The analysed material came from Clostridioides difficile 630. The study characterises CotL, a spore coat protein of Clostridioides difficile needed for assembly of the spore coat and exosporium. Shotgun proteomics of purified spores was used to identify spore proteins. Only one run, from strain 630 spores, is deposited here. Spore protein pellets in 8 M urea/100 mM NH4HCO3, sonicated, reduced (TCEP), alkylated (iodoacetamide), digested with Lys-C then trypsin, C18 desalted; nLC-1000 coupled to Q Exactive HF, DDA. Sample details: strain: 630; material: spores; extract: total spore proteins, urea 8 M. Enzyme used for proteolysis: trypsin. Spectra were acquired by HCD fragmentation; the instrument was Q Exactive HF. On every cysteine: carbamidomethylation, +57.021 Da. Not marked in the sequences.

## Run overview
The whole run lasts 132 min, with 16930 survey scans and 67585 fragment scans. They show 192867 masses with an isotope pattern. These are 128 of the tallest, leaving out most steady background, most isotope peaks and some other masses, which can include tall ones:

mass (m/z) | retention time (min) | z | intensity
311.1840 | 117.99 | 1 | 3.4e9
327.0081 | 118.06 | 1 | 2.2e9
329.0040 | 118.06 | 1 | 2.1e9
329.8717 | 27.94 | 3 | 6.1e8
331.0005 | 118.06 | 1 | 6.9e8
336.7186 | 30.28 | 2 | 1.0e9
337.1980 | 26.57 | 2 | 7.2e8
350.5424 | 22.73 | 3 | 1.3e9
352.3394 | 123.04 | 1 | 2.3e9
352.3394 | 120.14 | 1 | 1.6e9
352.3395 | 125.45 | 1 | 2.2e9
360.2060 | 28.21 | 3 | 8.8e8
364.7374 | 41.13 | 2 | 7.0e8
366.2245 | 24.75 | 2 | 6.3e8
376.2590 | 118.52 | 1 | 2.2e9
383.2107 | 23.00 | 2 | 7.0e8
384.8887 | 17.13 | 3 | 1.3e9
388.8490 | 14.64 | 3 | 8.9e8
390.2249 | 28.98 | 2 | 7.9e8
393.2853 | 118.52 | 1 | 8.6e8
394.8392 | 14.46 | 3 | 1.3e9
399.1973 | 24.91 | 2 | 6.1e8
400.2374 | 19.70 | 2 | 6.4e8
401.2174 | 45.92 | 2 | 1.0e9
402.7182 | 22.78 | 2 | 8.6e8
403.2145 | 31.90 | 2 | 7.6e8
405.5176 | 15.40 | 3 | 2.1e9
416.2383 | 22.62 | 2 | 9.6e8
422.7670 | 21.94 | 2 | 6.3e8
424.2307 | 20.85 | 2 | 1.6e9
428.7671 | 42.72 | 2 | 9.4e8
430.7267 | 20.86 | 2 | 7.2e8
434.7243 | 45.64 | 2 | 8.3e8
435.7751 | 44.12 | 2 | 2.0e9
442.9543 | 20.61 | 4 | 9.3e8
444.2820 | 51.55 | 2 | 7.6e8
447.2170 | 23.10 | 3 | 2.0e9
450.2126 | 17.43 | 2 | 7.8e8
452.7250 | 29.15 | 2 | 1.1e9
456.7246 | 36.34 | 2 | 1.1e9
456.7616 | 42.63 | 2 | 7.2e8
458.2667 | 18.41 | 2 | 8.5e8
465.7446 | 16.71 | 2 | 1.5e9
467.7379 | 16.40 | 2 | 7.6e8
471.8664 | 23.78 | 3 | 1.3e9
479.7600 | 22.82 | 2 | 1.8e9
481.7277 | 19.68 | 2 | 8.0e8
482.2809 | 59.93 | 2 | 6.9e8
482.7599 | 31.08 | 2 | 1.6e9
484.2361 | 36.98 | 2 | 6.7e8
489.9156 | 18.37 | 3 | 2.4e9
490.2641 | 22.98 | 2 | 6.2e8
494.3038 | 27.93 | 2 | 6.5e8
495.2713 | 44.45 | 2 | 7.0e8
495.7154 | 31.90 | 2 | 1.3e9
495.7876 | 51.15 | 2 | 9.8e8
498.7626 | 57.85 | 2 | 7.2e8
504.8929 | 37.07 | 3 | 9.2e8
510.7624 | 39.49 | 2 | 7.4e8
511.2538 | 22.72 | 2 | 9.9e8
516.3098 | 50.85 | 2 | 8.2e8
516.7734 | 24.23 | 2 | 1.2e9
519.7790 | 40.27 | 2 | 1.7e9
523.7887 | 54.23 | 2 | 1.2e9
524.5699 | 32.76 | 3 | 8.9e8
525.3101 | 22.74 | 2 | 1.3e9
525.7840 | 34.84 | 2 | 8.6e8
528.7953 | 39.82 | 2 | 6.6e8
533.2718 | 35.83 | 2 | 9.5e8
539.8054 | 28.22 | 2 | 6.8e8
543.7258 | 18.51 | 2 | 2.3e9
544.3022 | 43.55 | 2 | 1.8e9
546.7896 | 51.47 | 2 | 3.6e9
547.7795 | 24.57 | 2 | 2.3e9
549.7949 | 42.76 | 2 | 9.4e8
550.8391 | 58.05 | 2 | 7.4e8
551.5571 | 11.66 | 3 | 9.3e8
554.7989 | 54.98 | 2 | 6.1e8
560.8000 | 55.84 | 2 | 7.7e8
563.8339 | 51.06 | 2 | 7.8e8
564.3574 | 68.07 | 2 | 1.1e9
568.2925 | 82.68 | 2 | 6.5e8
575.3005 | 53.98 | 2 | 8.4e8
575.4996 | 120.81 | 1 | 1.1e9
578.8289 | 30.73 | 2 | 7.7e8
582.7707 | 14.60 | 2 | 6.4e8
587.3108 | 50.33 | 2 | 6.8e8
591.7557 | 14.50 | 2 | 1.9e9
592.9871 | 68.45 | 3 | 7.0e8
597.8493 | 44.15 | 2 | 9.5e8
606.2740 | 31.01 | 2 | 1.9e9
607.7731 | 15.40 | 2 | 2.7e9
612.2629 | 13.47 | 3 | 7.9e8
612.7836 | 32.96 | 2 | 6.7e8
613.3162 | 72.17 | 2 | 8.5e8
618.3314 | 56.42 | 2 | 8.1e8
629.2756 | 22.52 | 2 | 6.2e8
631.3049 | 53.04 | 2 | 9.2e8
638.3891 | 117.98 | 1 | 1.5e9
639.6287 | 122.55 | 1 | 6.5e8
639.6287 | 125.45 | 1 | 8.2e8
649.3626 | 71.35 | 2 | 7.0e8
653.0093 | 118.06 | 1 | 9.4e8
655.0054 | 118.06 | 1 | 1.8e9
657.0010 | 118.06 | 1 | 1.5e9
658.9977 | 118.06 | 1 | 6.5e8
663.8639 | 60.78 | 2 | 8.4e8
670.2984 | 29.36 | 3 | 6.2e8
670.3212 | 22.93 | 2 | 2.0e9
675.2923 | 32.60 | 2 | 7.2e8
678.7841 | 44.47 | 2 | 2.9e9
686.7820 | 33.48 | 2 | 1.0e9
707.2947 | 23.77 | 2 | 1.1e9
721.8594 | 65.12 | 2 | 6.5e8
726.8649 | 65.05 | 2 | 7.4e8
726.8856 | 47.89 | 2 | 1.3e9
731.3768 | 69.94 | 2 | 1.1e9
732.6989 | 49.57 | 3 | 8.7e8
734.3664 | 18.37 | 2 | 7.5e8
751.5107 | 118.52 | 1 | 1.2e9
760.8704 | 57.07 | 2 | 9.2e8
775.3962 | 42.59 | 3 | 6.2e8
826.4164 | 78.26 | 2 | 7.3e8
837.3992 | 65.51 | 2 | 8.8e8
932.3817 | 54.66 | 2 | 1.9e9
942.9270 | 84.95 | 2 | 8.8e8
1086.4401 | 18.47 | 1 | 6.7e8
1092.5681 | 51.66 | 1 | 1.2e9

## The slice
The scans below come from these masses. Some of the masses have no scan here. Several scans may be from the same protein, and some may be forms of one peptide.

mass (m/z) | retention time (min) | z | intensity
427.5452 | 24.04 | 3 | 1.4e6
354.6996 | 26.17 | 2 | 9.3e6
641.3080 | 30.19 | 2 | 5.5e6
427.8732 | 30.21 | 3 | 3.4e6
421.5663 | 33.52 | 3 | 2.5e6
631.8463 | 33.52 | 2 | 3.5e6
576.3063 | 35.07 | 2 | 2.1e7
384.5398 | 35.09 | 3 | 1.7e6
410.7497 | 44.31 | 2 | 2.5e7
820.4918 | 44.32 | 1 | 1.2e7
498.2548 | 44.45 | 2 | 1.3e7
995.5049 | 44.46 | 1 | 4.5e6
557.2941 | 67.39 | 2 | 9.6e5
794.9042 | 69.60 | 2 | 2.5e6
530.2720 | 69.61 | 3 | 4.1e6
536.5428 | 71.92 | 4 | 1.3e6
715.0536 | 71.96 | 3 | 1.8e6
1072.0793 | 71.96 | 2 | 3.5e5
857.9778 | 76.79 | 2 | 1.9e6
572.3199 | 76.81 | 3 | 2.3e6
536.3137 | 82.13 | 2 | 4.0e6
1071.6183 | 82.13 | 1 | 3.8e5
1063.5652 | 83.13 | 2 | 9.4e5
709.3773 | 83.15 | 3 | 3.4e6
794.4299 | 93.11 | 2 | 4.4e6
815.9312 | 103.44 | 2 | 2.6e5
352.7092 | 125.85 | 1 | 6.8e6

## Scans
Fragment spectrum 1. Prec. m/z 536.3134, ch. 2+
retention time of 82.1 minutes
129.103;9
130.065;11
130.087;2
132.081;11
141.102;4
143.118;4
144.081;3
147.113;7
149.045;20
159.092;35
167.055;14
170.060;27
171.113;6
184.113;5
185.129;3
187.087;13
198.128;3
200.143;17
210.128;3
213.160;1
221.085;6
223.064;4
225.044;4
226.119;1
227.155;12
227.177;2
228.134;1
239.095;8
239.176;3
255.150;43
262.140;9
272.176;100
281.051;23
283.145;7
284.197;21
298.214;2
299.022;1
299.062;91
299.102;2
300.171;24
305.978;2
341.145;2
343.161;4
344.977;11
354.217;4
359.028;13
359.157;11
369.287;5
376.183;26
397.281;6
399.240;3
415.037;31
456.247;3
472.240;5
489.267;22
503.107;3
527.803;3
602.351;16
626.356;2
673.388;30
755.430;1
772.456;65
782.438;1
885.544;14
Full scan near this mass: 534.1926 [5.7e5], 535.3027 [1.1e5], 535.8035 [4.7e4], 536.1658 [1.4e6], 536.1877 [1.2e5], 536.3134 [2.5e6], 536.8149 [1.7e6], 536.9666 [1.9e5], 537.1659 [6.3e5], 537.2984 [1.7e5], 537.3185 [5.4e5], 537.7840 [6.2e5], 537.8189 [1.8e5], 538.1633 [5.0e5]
Assignment: WIVALLNDK (very strong, 99%)
Fragment matches: 147.113 is y1, 262.140 is y2, 376.183 is y3, 489.267 is y4, 602.351 is y5, 673.388 is y6, 772.456 is y7, 885.544 is y8, 300.171 is b2, 399.240 is b3, 129.103 is y1-H2O, 130.087 is y1-NH3, 359.157 is y3-NH3, 472.240 is y4-NH3, 755.430 is y7-NH3, 272.176 is a2, 527.803 is p-NH3²⁺, 143.118 is internal VA-CO, 171.113 is internal VA, 185.129 is internal AL, 213.160 is internal IV, 227.177 is internal LL, 228.134 is internal LN, 284.197 is internal IVA, 298.214 is internal ALL, 343.161 is internal LND, 397.281 is internal IVAL, 456.247 is internal LLND, 159.092 is imm W

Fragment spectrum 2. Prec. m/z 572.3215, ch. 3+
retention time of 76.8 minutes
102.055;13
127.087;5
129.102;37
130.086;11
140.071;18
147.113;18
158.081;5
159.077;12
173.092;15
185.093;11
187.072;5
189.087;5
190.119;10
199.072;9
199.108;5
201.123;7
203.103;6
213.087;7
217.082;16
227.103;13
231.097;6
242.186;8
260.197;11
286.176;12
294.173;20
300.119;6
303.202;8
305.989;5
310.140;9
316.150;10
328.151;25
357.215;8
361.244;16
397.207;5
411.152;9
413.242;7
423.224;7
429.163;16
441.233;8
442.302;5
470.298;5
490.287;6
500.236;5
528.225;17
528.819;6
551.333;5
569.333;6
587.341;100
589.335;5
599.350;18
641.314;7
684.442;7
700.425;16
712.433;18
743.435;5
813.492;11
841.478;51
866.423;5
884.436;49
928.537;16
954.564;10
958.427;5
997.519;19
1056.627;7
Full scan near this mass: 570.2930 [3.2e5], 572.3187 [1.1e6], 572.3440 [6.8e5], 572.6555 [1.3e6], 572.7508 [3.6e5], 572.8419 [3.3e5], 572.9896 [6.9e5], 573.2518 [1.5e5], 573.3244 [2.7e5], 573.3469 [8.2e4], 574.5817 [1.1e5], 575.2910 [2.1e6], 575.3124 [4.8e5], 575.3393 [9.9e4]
Assignment: ETSEVLKDILPETIK (very strong, 99%)
Fragment matches: 147.113 is y1, 260.197 is y2, 361.244 is y3, 490.287 is y4, 587.341 is y5, 294.173 is y5²⁺, 700.425 is y6, 928.537 is y8, 1056.627 is y9, 528.819 is y9²⁺, 231.097 is b2, 129.102 is y1-H2O, 130.086 is y1-NH3, 242.186 is y2-H2O, 569.333 is y5-H2O, 213.087 is b2-H2O, 300.119 is b3-H2O, 429.163 is b4-H2O, 528.225 is b5-H2O, 641.314 is b6-H2O, 884.436 is b8-H2O, 997.519 is b9-H2O, 102.055 is a1, 203.103 is a2, 189.087 is internal TS, 199.072 is internal SE-H2O, 199.108 is internal PE-CO, 217.082 is internal SE, 227.103 is internal PE, 310.140 is internal PET-H2O, 316.150 is internal SEV, 328.151 is internal PET, 357.215 is internal LKD, 441.233 is internal LPET, 470.298 is internal EVLK

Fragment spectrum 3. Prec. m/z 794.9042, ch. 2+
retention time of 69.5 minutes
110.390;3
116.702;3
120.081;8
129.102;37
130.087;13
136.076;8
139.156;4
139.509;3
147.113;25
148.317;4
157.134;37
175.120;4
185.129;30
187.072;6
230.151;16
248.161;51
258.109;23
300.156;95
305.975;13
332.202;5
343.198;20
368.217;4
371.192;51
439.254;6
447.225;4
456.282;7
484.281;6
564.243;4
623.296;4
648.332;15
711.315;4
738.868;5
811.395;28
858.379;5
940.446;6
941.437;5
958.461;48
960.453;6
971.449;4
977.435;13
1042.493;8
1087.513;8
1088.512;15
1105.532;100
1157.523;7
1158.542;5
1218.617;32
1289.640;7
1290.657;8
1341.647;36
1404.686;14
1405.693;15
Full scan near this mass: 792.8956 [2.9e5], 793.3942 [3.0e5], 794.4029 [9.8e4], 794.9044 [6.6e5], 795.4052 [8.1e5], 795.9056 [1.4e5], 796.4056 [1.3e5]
Assignment: LADALFFYREDTK (very strong, 99%)
Fragment matches: 147.113 is y1, 248.161 is y2, 648.332 is y5, 811.395 is y6, 958.461 is y7, 1105.532 is y8, 1218.617 is y9, 1404.686 is y11, 185.129 is b2, 300.156 is b3, 371.192 is b4, 484.281 is b5, 1341.647 is b11, 129.102 is y1-H2O, 130.087 is y1-NH3, 230.151 is y2-H2O, 940.446 is y7-H2O, 941.437 is y7-NH3, 1087.513 is y8-H2O, 1088.512 is y8-NH3, 157.134 is a2, 343.198 is a4, 456.282 is a5, 187.072 is internal AD, 258.109 is internal ADA, 447.225 is internal DALF, 564.243 is internal YRED, 120.081 is imm F, 136.076 is imm Y, 1405.693 is y11+i

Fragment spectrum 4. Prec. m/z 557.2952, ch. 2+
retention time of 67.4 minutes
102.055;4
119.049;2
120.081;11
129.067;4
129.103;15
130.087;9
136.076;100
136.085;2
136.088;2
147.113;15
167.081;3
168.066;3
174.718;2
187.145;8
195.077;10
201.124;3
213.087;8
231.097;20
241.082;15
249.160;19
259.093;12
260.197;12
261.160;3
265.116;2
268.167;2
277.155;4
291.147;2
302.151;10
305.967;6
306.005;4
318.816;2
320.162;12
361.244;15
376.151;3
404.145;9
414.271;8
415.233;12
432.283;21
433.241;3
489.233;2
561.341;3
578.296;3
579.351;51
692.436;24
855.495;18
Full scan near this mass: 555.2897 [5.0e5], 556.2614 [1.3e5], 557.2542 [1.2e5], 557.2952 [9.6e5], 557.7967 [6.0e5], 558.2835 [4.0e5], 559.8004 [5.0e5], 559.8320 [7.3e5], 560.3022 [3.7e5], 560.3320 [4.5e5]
Assignment: EEYIFATIK (very strong, 99%)
Fragment matches: 147.113 is y1, 260.197 is y2, 361.244 is y3, 432.283 is y4, 579.351 is y5, 692.436 is y6, 855.495 is y7, 259.093 is b2, 129.103 is y1-H2O, 130.087 is y1-NH3, 414.271 is y4-H2O, 561.341 is y5-H2O, 241.082 is b2-H2O, 404.145 is b3-H2O, 102.055 is a1, 231.097 is a2, 249.160 is internal YI-CO, 261.160 is internal IF, 277.155 is internal YI, 302.151 is internal FAT-H2O, 320.162 is internal FAT, 120.081 is imm F, 136.076 is imm Y

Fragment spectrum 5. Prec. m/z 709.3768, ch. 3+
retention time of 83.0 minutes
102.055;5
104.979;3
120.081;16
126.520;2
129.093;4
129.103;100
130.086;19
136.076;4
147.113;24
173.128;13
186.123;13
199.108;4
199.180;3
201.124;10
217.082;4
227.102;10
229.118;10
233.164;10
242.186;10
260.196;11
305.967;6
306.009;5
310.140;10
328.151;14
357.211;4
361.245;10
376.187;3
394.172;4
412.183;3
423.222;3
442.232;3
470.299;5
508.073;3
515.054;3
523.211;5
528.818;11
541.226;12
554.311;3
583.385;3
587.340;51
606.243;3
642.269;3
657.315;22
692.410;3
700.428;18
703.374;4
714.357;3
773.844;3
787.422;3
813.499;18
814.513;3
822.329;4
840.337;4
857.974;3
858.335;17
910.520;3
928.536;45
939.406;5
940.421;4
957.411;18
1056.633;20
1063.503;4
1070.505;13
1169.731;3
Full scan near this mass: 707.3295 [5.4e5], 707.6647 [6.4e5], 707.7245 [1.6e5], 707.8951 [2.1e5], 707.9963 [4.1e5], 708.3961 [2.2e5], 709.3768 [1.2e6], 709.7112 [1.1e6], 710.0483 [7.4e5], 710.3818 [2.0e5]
Against scan 2, this peptide measures about 411.17 Da heavier. Shared peaks include scan 2's y1, y2, y3, y5, y6, y8, y9 and y9²⁺. Shifted by that mass: that scan's b2 to 642.269 (b6 here).
Assignment: [Gln->pyro-Glu]-QDGKETSEVLKDILPETIK (very strong, 99%)
Fragment matches: 147.113 is y1, 260.196 is y2, 361.245 is y3, 587.340 is y5, 700.428 is y6, 813.499 is y7, 928.536 is y8, 1056.633 is y9, 528.818 is y9²⁺, 1169.731 is y10, 857.974 is y15²⁺, 412.183 is b4, 541.226 is b5, 642.269 is b6, 858.335 is b8, 957.411 is b9, 1070.505 is b10, 657.315 is b12²⁺, 129.103 is y1-H2O, 130.086 is y1-NH3, 242.186 is y2-H2O, 910.520 is y8-H2O, 394.172 is b4-H2O, 523.211 is b5-H2O, 840.337 is b8-H2O, 939.406 is b9-H2O, 703.374 is p-H2O³⁺, 186.123 is internal GK, 199.108 is internal PE-CO, 201.124 is internal EV-CO, 217.082 is internal SE, 227.102 is internal PE, 229.118 is internal EV, 310.140 is internal PET-H2O, 328.151 is internal PET, 357.211 is internal LKD, 470.299 is internal EVLK, 102.055 is imm E

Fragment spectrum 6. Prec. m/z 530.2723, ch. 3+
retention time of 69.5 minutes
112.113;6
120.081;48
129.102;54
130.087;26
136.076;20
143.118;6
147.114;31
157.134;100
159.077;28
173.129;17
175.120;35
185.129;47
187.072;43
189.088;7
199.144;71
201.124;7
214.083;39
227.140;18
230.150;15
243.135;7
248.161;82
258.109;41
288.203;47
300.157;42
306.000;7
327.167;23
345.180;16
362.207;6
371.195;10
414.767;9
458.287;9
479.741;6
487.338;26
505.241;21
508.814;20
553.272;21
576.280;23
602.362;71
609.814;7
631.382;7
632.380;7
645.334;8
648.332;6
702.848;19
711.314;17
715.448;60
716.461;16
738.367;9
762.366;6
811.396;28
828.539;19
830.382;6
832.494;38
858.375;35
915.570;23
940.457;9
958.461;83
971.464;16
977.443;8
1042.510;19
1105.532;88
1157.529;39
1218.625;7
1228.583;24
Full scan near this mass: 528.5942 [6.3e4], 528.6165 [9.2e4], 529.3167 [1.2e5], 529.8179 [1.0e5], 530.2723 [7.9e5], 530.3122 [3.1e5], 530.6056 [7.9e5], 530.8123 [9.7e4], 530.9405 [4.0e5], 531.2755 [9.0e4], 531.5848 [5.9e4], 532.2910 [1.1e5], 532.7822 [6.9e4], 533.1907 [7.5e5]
The same neutral mass as scan 3, in a different charge state and at about the same time. Recurring here: scan 3's b4, y1, y2, y5, y6, y7, y8 and y9.
Assignment: LADALFFYREDTK (very strong, 99%)
Fragment matches: 147.114 is y1, 248.161 is y2, 648.332 is y5, 811.396 is y6, 958.461 is y7, 479.741 is y7²⁺, 1105.532 is y8, 553.272 is y8²⁺, 1218.625 is y9, 609.814 is y9²⁺, 645.334 is y10²⁺, 702.848 is y11²⁺, 738.367 is y12²⁺, 185.129 is b2, 300.157 is b3, 371.195 is b4, 129.102 is y1-H2O, 130.087 is y1-NH3, 230.150 is y2-H2O, 345.180 is y3-H2O, 940.457 is y7-H2O, 157.134 is a2, 159.077 is internal AD-CO, 187.072 is internal AD, 258.109 is internal ADA, 120.081 is imm F, 136.076 is imm Y

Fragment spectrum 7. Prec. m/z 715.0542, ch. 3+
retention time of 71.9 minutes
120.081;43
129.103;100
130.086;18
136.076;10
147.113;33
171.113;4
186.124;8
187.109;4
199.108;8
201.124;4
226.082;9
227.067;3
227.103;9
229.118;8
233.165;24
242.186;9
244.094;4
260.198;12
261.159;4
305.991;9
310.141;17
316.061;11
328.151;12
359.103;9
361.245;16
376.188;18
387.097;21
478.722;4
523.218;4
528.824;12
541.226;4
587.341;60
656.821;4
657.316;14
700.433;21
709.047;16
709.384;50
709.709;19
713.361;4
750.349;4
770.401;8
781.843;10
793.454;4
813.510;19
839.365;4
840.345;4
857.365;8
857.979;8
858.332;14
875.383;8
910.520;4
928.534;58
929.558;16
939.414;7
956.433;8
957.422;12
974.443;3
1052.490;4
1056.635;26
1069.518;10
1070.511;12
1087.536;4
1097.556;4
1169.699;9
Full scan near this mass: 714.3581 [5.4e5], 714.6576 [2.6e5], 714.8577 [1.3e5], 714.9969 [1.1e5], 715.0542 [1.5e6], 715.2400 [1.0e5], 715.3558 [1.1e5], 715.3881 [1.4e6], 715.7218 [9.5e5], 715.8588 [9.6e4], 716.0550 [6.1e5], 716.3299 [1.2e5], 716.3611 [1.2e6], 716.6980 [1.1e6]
Against scan 5, this peptide measures about 17.03 Da heavier. The peaks in common include that scan's y3, y5, y6, y7, y8, y9, y9²⁺ and y15²⁺. Moved by the same mass: scan 5's b8 to 875.383, b9 to 974.443, b10 to 1087.536.
Assignment: QDGKETSEVLKDILPETIK (very strong, 99%)
Fragment matches: 147.113 is y1, 260.198 is y2, 361.245 is y3, 587.341 is y5, 700.433 is y6, 813.510 is y7, 928.534 is y8, 1056.635 is y9, 528.824 is y9²⁺, 793.454 is y14²⁺, 857.979 is y15²⁺, 244.094 is b2, 875.383 is b8, 974.443 is b9, 1087.536 is b10, 129.103 is y1-H2O, 130.086 is y1-NH3, 242.186 is y2-H2O, 910.520 is y8-H2O, 226.082 is b2-H2O, 227.067 is b2-NH3, 541.226 is b5-NH3, 857.365 is b8-H2O, 956.433 is b9-H2O, 957.422 is b9-NH3, 478.722 is b9-H2O²⁺, 1069.518 is b10-H2O, 1070.511 is b10-NH3, 656.821 is b12-H2O²⁺, 657.316 is b12-NH3²⁺, 713.361 is b13-H2O²⁺, 770.401 is b14-NH3²⁺, 709.047 is p-H2O³⁺, 709.384 is p-NH3³⁺, 186.124 is internal GK, 199.108 is internal PE-CO, 201.124 is internal EV-CO, 227.103 is internal PE, 229.118 is internal EV, 310.141 is internal PET-H2O, 328.151 is internal PET

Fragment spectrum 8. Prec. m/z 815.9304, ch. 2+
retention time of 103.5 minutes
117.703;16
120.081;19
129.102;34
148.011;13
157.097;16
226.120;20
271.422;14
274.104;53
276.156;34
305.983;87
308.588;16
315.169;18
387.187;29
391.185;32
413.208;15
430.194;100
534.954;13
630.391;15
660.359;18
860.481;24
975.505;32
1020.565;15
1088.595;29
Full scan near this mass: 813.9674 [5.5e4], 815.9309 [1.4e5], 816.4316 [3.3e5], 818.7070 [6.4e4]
Assignment: [Carbamyl]-LSADILDSLGLVDEK (strong, 90%)
Fragment matches: 276.156 is y2, 391.185 is y3, 660.359 is y6, 860.481 is y8, 975.505 is y9, 1088.595 is y10, 157.097 is b1, 315.169 is b3, 430.194 is b4, 226.120 is b2-H2O, 129.102 is a1, 274.104 is internal SAD, 387.187 is internal SADI

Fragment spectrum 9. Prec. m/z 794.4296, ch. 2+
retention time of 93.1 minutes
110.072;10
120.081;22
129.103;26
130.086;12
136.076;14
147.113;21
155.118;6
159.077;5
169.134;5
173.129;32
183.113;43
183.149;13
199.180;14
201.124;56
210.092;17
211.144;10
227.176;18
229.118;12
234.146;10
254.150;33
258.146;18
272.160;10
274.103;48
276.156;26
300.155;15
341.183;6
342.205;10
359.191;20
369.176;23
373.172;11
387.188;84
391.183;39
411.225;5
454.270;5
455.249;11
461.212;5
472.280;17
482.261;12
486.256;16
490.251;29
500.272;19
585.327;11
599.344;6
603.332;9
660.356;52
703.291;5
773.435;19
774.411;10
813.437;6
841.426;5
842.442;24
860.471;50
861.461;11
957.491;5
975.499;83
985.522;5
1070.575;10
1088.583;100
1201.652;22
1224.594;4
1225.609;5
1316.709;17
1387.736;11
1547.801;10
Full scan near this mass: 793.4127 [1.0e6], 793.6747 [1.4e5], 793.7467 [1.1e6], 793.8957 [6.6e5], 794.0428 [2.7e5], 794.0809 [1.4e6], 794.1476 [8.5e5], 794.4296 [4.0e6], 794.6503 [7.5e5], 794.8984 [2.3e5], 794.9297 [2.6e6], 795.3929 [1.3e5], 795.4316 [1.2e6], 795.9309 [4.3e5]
Against scan 8, this peptide measures about 43.00 Da lighter. Shared peaks include that scan's y2, y3, y6, y8, y9 and y10. Shifted by that mass: that scan's b3 to 272.160, b4 to 387.188.
Assignment: LSADILDSLGLVDEK (very strong, 99%)
Fragment matches: 147.113 is y1, 276.156 is y2, 391.183 is y3, 490.251 is y4, 603.332 is y5, 660.356 is y6, 773.435 is y7, 860.471 is y8, 975.499 is y9, 1088.583 is y10, 1316.709 is y12, 1387.736 is y13, 201.124 is b2, 272.160 is b3, 387.188 is b4, 500.272 is b5, 985.522 is b10, 129.103 is y1-H2O, 130.086 is y1-NH3, 258.146 is y2-H2O, 373.172 is y3-H2O, 585.327 is y5-H2O, 957.491 is y9-H2O, 1070.575 is y10-H2O, 183.113 is b2-H2O, 254.150 is b3-H2O, 369.176 is b4-H2O, 482.261 is b5-H2O, 173.129 is a2, 359.191 is a4, 472.280 is a5, 159.077 is internal SA, 199.180 is internal IL-CO, 227.176 is internal IL, 229.118 is internal DI, 274.103 is internal SAD, 300.155 is internal ADI, 342.205 is internal DIL

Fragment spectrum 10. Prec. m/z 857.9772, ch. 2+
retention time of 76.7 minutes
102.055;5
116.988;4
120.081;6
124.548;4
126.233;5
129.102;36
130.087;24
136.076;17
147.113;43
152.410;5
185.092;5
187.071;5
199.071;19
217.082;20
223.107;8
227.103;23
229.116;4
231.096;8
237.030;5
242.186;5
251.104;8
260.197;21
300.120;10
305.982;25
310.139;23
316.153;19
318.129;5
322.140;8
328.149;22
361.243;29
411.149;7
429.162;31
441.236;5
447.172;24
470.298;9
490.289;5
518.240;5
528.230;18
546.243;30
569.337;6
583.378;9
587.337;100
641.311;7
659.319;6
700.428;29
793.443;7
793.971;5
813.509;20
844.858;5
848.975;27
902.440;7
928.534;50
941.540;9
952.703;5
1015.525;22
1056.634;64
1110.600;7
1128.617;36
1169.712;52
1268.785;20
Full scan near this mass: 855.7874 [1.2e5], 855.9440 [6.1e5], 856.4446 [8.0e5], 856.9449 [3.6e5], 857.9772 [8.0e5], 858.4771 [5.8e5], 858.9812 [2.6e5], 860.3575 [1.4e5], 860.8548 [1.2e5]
Same neutral mass as scan 2, in a different charge state and at about the same time. Shared peaks include that scan's y1, y2, y3, y4, y5, y6, y8 and y9.
Assignment: ETSEVLKDILPETIK (very strong, 99%)
Fragment matches: 147.113 is y1, 260.197 is y2, 361.243 is y3, 490.289 is y4, 587.337 is y5, 700.428 is y6, 813.509 is y7, 928.534 is y8, 1056.634 is y9, 1169.712 is y10, 1268.785 is y11, 793.443 is y14²⁺, 231.096 is b2, 318.129 is b3, 447.172 is b4, 546.243 is b5, 659.319 is b6, 902.440 is b8, 1015.525 is b9, 1128.617 is b10, 129.102 is y1-H2O, 130.087 is y1-NH3, 242.186 is y2-H2O, 569.337 is y5-H2O, 300.120 is b3-H2O, 429.162 is b4-H2O, 528.230 is b5-H2O, 641.311 is b6-H2O, 1110.600 is b10-H2O, 102.055 is a1, 848.975 is p-H2O²⁺, 199.071 is internal SE-H2O, 217.082 is internal SE, 227.103 is internal PE, 229.116 is internal EV, 310.139 is internal PET-H2O, 316.153 is internal SEV, 328.149 is internal PET, 441.236 is internal LPET, 470.298 is internal EVLK

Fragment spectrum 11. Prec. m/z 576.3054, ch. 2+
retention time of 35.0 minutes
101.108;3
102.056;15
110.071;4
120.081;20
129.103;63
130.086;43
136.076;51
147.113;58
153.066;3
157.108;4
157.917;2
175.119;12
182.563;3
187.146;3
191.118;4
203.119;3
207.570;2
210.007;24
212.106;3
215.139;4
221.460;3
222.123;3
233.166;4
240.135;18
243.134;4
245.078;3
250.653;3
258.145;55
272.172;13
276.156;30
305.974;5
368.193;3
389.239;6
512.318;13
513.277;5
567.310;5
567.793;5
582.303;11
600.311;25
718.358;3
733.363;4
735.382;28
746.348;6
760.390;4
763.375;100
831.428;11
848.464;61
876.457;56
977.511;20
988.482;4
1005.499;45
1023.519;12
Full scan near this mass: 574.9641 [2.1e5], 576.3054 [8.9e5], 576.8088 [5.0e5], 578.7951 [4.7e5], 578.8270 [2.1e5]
Assignment: RNLESYIEK (very strong, 99%)
Fragment matches: 147.113 is y1, 276.156 is y2, 389.239 is y3, 513.277 is b4, 600.311 is b5, 763.375 is b6, 876.457 is b7, 1005.499 is b8, 129.103 is y1-H2O, 130.086 is y1-NH3, 258.145 is y2-H2O, 582.303 is b5-H2O, 746.348 is b6-NH3, 988.482 is b8-NH3, 735.382 is a6, 848.464 is a7, 977.511 is a8, 567.793 is p-NH3²⁺, 215.139 is internal LE-CO, 243.134 is internal LE, 101.108 is imm K, 102.056 is imm E, 136.076 is imm Y

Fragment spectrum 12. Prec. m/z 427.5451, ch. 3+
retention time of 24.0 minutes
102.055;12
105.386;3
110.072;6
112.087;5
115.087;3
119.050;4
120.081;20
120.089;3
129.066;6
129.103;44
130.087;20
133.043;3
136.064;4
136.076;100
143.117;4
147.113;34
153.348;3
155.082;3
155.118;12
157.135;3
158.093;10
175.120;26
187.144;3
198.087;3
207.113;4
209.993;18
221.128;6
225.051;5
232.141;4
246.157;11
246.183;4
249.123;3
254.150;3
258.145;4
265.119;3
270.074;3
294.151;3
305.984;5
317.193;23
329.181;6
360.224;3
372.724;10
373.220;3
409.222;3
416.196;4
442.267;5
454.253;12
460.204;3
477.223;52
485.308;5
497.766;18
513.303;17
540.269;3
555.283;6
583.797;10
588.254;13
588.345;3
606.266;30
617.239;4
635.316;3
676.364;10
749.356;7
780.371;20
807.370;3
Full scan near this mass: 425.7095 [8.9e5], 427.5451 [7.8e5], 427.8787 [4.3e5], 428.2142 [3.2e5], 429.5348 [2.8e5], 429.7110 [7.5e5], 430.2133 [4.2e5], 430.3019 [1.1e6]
Assignment: NGDSYRIDNVK (very strong, 99%)
Fragment matches: 147.113 is y1, 246.183 is y2, 360.224 is y3, 588.345 is y5, 372.724 is y6²⁺, 454.253 is y7²⁺, 497.766 is y8²⁺, 555.283 is y9²⁺, 583.797 is y10²⁺, 129.103 is y1-H2O, 130.087 is y1-NH3, 270.074 is b3-NH3, 112.087 is imm R-NH3, 136.076 is imm Y

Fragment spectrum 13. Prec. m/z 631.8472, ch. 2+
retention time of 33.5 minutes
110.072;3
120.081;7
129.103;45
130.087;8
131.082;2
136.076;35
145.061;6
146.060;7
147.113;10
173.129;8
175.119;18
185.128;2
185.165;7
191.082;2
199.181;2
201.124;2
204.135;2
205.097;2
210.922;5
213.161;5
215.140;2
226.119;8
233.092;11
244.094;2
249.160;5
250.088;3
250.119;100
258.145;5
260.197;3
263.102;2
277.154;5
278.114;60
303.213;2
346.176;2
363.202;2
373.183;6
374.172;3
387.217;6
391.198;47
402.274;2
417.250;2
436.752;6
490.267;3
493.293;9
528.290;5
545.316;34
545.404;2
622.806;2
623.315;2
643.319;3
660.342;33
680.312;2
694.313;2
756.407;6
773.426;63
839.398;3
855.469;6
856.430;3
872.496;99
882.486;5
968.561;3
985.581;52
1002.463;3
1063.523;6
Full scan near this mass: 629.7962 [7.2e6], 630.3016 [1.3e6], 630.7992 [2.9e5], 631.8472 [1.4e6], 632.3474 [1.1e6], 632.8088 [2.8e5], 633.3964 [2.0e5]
Assignment: NYIVLDQNKR (very strong, 99%)
Fragment matches: 175.119 is y1, 303.213 is y2, 545.316 is y4, 660.342 is y5, 773.426 is y6, 387.217 is y6²⁺, 872.496 is y7, 436.752 is y7²⁺, 985.581 is y8, 493.293 is y8²⁺, 278.114 is b2, 391.198 is b3, 490.267 is b4, 528.290 is y4-NH3, 643.319 is y5-NH3, 756.407 is y6-NH3, 855.469 is y7-NH3, 968.561 is y8-NH3, 373.183 is b3-H2O, 374.172 is b3-NH3, 250.119 is a2, 363.202 is a3, 185.165 is internal IV-CO, 213.161 is internal IV, 244.094 is internal DQ, 249.160 is internal YI-CO, 277.154 is internal YI, 136.076 is imm Y

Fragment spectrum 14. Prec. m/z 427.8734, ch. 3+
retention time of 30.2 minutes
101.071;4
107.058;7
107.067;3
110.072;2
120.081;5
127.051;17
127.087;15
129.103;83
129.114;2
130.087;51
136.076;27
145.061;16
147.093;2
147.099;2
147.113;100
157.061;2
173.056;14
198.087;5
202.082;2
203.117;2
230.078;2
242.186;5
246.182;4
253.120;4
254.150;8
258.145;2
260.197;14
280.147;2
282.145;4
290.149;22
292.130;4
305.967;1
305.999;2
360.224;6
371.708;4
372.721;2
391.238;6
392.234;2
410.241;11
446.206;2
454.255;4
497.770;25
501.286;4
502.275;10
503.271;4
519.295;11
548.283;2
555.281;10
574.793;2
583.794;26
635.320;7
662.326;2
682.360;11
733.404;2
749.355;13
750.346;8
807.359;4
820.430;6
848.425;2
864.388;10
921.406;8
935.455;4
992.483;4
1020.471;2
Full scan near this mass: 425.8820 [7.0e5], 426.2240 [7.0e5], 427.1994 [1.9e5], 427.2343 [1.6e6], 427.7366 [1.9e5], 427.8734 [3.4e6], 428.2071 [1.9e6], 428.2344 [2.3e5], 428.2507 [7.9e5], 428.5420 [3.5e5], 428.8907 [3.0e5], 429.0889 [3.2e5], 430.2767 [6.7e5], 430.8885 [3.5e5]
Against scan 12, the neutral mass is about 0.98 Da heavier. Shared peaks include that scan's y1, y2, y3, y6²⁺, y7²⁺, y8²⁺, y9²⁺ and y10²⁺.
Assignment: N[Deamidated]GDSYRIDNVK (very strong, 99%)
Fragment matches: 147.113 is y1, 246.182 is y2, 360.224 is y3, 372.721 is y6²⁺, 454.255 is y7²⁺, 497.770 is y8²⁺, 555.281 is y9²⁺, 583.794 is y10²⁺, 173.056 is b2, 807.359 is b7, 129.103 is y1-H2O, 130.087 is y1-NH3, 574.793 is y10-H2O²⁺, 145.061 is a2, 202.082 is internal DN-CO, 230.078 is internal DN, 548.283 is internal YRID, 129.114 is imm R, 136.076 is imm Y

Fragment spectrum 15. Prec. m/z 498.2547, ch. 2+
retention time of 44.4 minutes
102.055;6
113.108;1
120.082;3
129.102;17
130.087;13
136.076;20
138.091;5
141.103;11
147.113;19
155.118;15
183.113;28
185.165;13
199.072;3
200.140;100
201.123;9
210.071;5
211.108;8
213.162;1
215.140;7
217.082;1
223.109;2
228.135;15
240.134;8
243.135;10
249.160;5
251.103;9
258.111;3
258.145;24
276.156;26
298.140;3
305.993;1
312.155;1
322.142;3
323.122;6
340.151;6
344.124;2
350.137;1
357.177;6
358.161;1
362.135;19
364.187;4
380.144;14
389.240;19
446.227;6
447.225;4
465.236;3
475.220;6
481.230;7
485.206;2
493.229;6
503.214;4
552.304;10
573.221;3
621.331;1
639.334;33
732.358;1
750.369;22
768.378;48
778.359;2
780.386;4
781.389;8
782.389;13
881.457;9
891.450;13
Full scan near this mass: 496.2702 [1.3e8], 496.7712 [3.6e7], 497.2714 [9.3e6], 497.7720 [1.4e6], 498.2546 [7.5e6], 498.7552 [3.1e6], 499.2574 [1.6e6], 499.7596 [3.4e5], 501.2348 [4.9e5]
Against scan 11, this peptide measures about 156.10 Da lighter. Recurring here: that scan's y1, y2 and y3. Shifted by that mass: scan 11's b4 to 357.177 (b3 here).
Assignment: NLESYIEK (very strong, 99%)
Fragment matches: 147.113 is y1, 276.156 is y2, 389.240 is y3, 552.304 is y4, 639.334 is y5, 768.378 is y6, 881.457 is y7, 228.135 is b2, 357.177 is b3, 129.102 is y1-H2O, 130.087 is y1-NH3, 258.145 is y2-H2O, 621.331 is y5-H2O, 750.369 is y6-H2O, 211.108 is b2-NH3, 340.151 is b3-NH3, 200.140 is a2, 199.072 is internal ES-H2O, 215.140 is internal LE-CO, 217.082 is internal ES, 223.109 is internal SY-CO, 243.135 is internal LE, 251.103 is internal SY, 362.135 is internal ESY-H2O, 364.187 is internal SYI, 380.144 is internal ESY, 493.229 is internal LESY, 102.055 is imm E, 136.076 is imm Y

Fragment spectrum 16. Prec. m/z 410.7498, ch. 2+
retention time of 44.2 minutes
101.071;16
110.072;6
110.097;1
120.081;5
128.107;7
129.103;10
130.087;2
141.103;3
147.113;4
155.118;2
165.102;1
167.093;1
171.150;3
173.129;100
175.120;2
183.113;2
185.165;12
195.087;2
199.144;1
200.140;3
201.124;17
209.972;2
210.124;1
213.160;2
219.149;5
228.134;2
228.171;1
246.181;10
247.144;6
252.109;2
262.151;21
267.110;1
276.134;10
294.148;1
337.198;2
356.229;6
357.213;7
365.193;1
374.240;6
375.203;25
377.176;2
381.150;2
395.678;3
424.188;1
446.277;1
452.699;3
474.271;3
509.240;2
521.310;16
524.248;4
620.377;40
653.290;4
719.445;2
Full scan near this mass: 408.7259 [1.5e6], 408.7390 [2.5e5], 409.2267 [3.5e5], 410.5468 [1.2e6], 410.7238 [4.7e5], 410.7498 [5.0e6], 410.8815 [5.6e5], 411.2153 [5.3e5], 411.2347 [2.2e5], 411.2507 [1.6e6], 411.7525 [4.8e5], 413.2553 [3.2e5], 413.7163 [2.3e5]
Assignment: TVVFQVK (very strong, 99%)
Fragment matches: 147.113 is y1, 246.181 is y2, 374.240 is y3, 521.310 is y4, 620.377 is y5, 719.445 is y6, 201.124 is b2, 129.103 is y1-H2O, 130.087 is y1-NH3, 228.171 is y2-H2O, 356.229 is y3-H2O, 357.213 is y3-NH3, 183.113 is b2-H2O, 173.129 is a2, 171.150 is internal VV-CO, 199.144 is internal VV, 200.140 is internal QV-CO, 219.149 is internal VF-CO, 228.134 is internal QV, 247.144 is internal VF, 276.134 is internal FQ, 375.203 is internal VFQ, 474.271 is internal VVFQ, 101.071 is imm Q, 120.081 is imm F

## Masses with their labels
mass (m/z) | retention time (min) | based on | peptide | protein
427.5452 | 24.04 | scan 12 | NGDSYRIDNVK | glyS
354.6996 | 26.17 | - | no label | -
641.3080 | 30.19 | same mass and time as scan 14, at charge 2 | N[Deamidated]GDSYRIDNVK | glyS
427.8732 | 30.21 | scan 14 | N[Deamidated]GDSYRIDNVK | glyS
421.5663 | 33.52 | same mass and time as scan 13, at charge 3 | NYIVLDQNKR | glyS
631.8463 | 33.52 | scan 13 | NYIVLDQNKR | glyS
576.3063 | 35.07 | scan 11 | RNLESYIEK | glyS
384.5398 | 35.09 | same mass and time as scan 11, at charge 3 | RNLESYIEK | glyS
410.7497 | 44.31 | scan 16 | TVVFQVK | glyS
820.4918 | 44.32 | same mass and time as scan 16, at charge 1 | TVVFQVK | glyS
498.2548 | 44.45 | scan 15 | NLESYIEK | glyS
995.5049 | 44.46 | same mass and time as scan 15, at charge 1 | NLESYIEK | glyS
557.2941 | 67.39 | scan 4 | EEYIFATIK | glyS
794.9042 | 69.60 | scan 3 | LADALFFYREDTK | glyS
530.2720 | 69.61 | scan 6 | LADALFFYREDTK | glyS
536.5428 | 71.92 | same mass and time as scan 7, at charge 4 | QDGKETSEVLKDILPETIK | glyS
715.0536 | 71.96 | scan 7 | QDGKETSEVLKDILPETIK | glyS
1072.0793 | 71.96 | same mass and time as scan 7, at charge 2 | QDGKETSEVLKDILPETIK | glyS
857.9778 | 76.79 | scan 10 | ETSEVLKDILPETIK | glyS
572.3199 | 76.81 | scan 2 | ETSEVLKDILPETIK | glyS
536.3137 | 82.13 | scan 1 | WIVALLNDK | glyS
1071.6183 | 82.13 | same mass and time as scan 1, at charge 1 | WIVALLNDK | glyS
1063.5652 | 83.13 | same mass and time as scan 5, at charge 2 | [Gln->pyro-Glu]-QDGKETSEVLKDILPETIK | glyS
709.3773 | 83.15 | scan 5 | [Gln->pyro-Glu]-QDGKETSEVLKDILPETIK | glyS
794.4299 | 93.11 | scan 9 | LSADILDSLGLVDEK | glyS
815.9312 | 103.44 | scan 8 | [Carbamyl]-LSADILDSLGLVDEK | glyS
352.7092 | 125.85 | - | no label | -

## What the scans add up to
- Scans 1, 2, 3, 4, 5, 6, 7, 8, 9, 10, 11, 12, 13, 14, 15 and 16: 11 peptides of Glycine--tRNA ligase beta subunit (glyS, Q182B8). These scans cover residues 112-139, 162-170, 211-220, 303-313, 324-345, 348-354 and 368-382 of its 688 residues.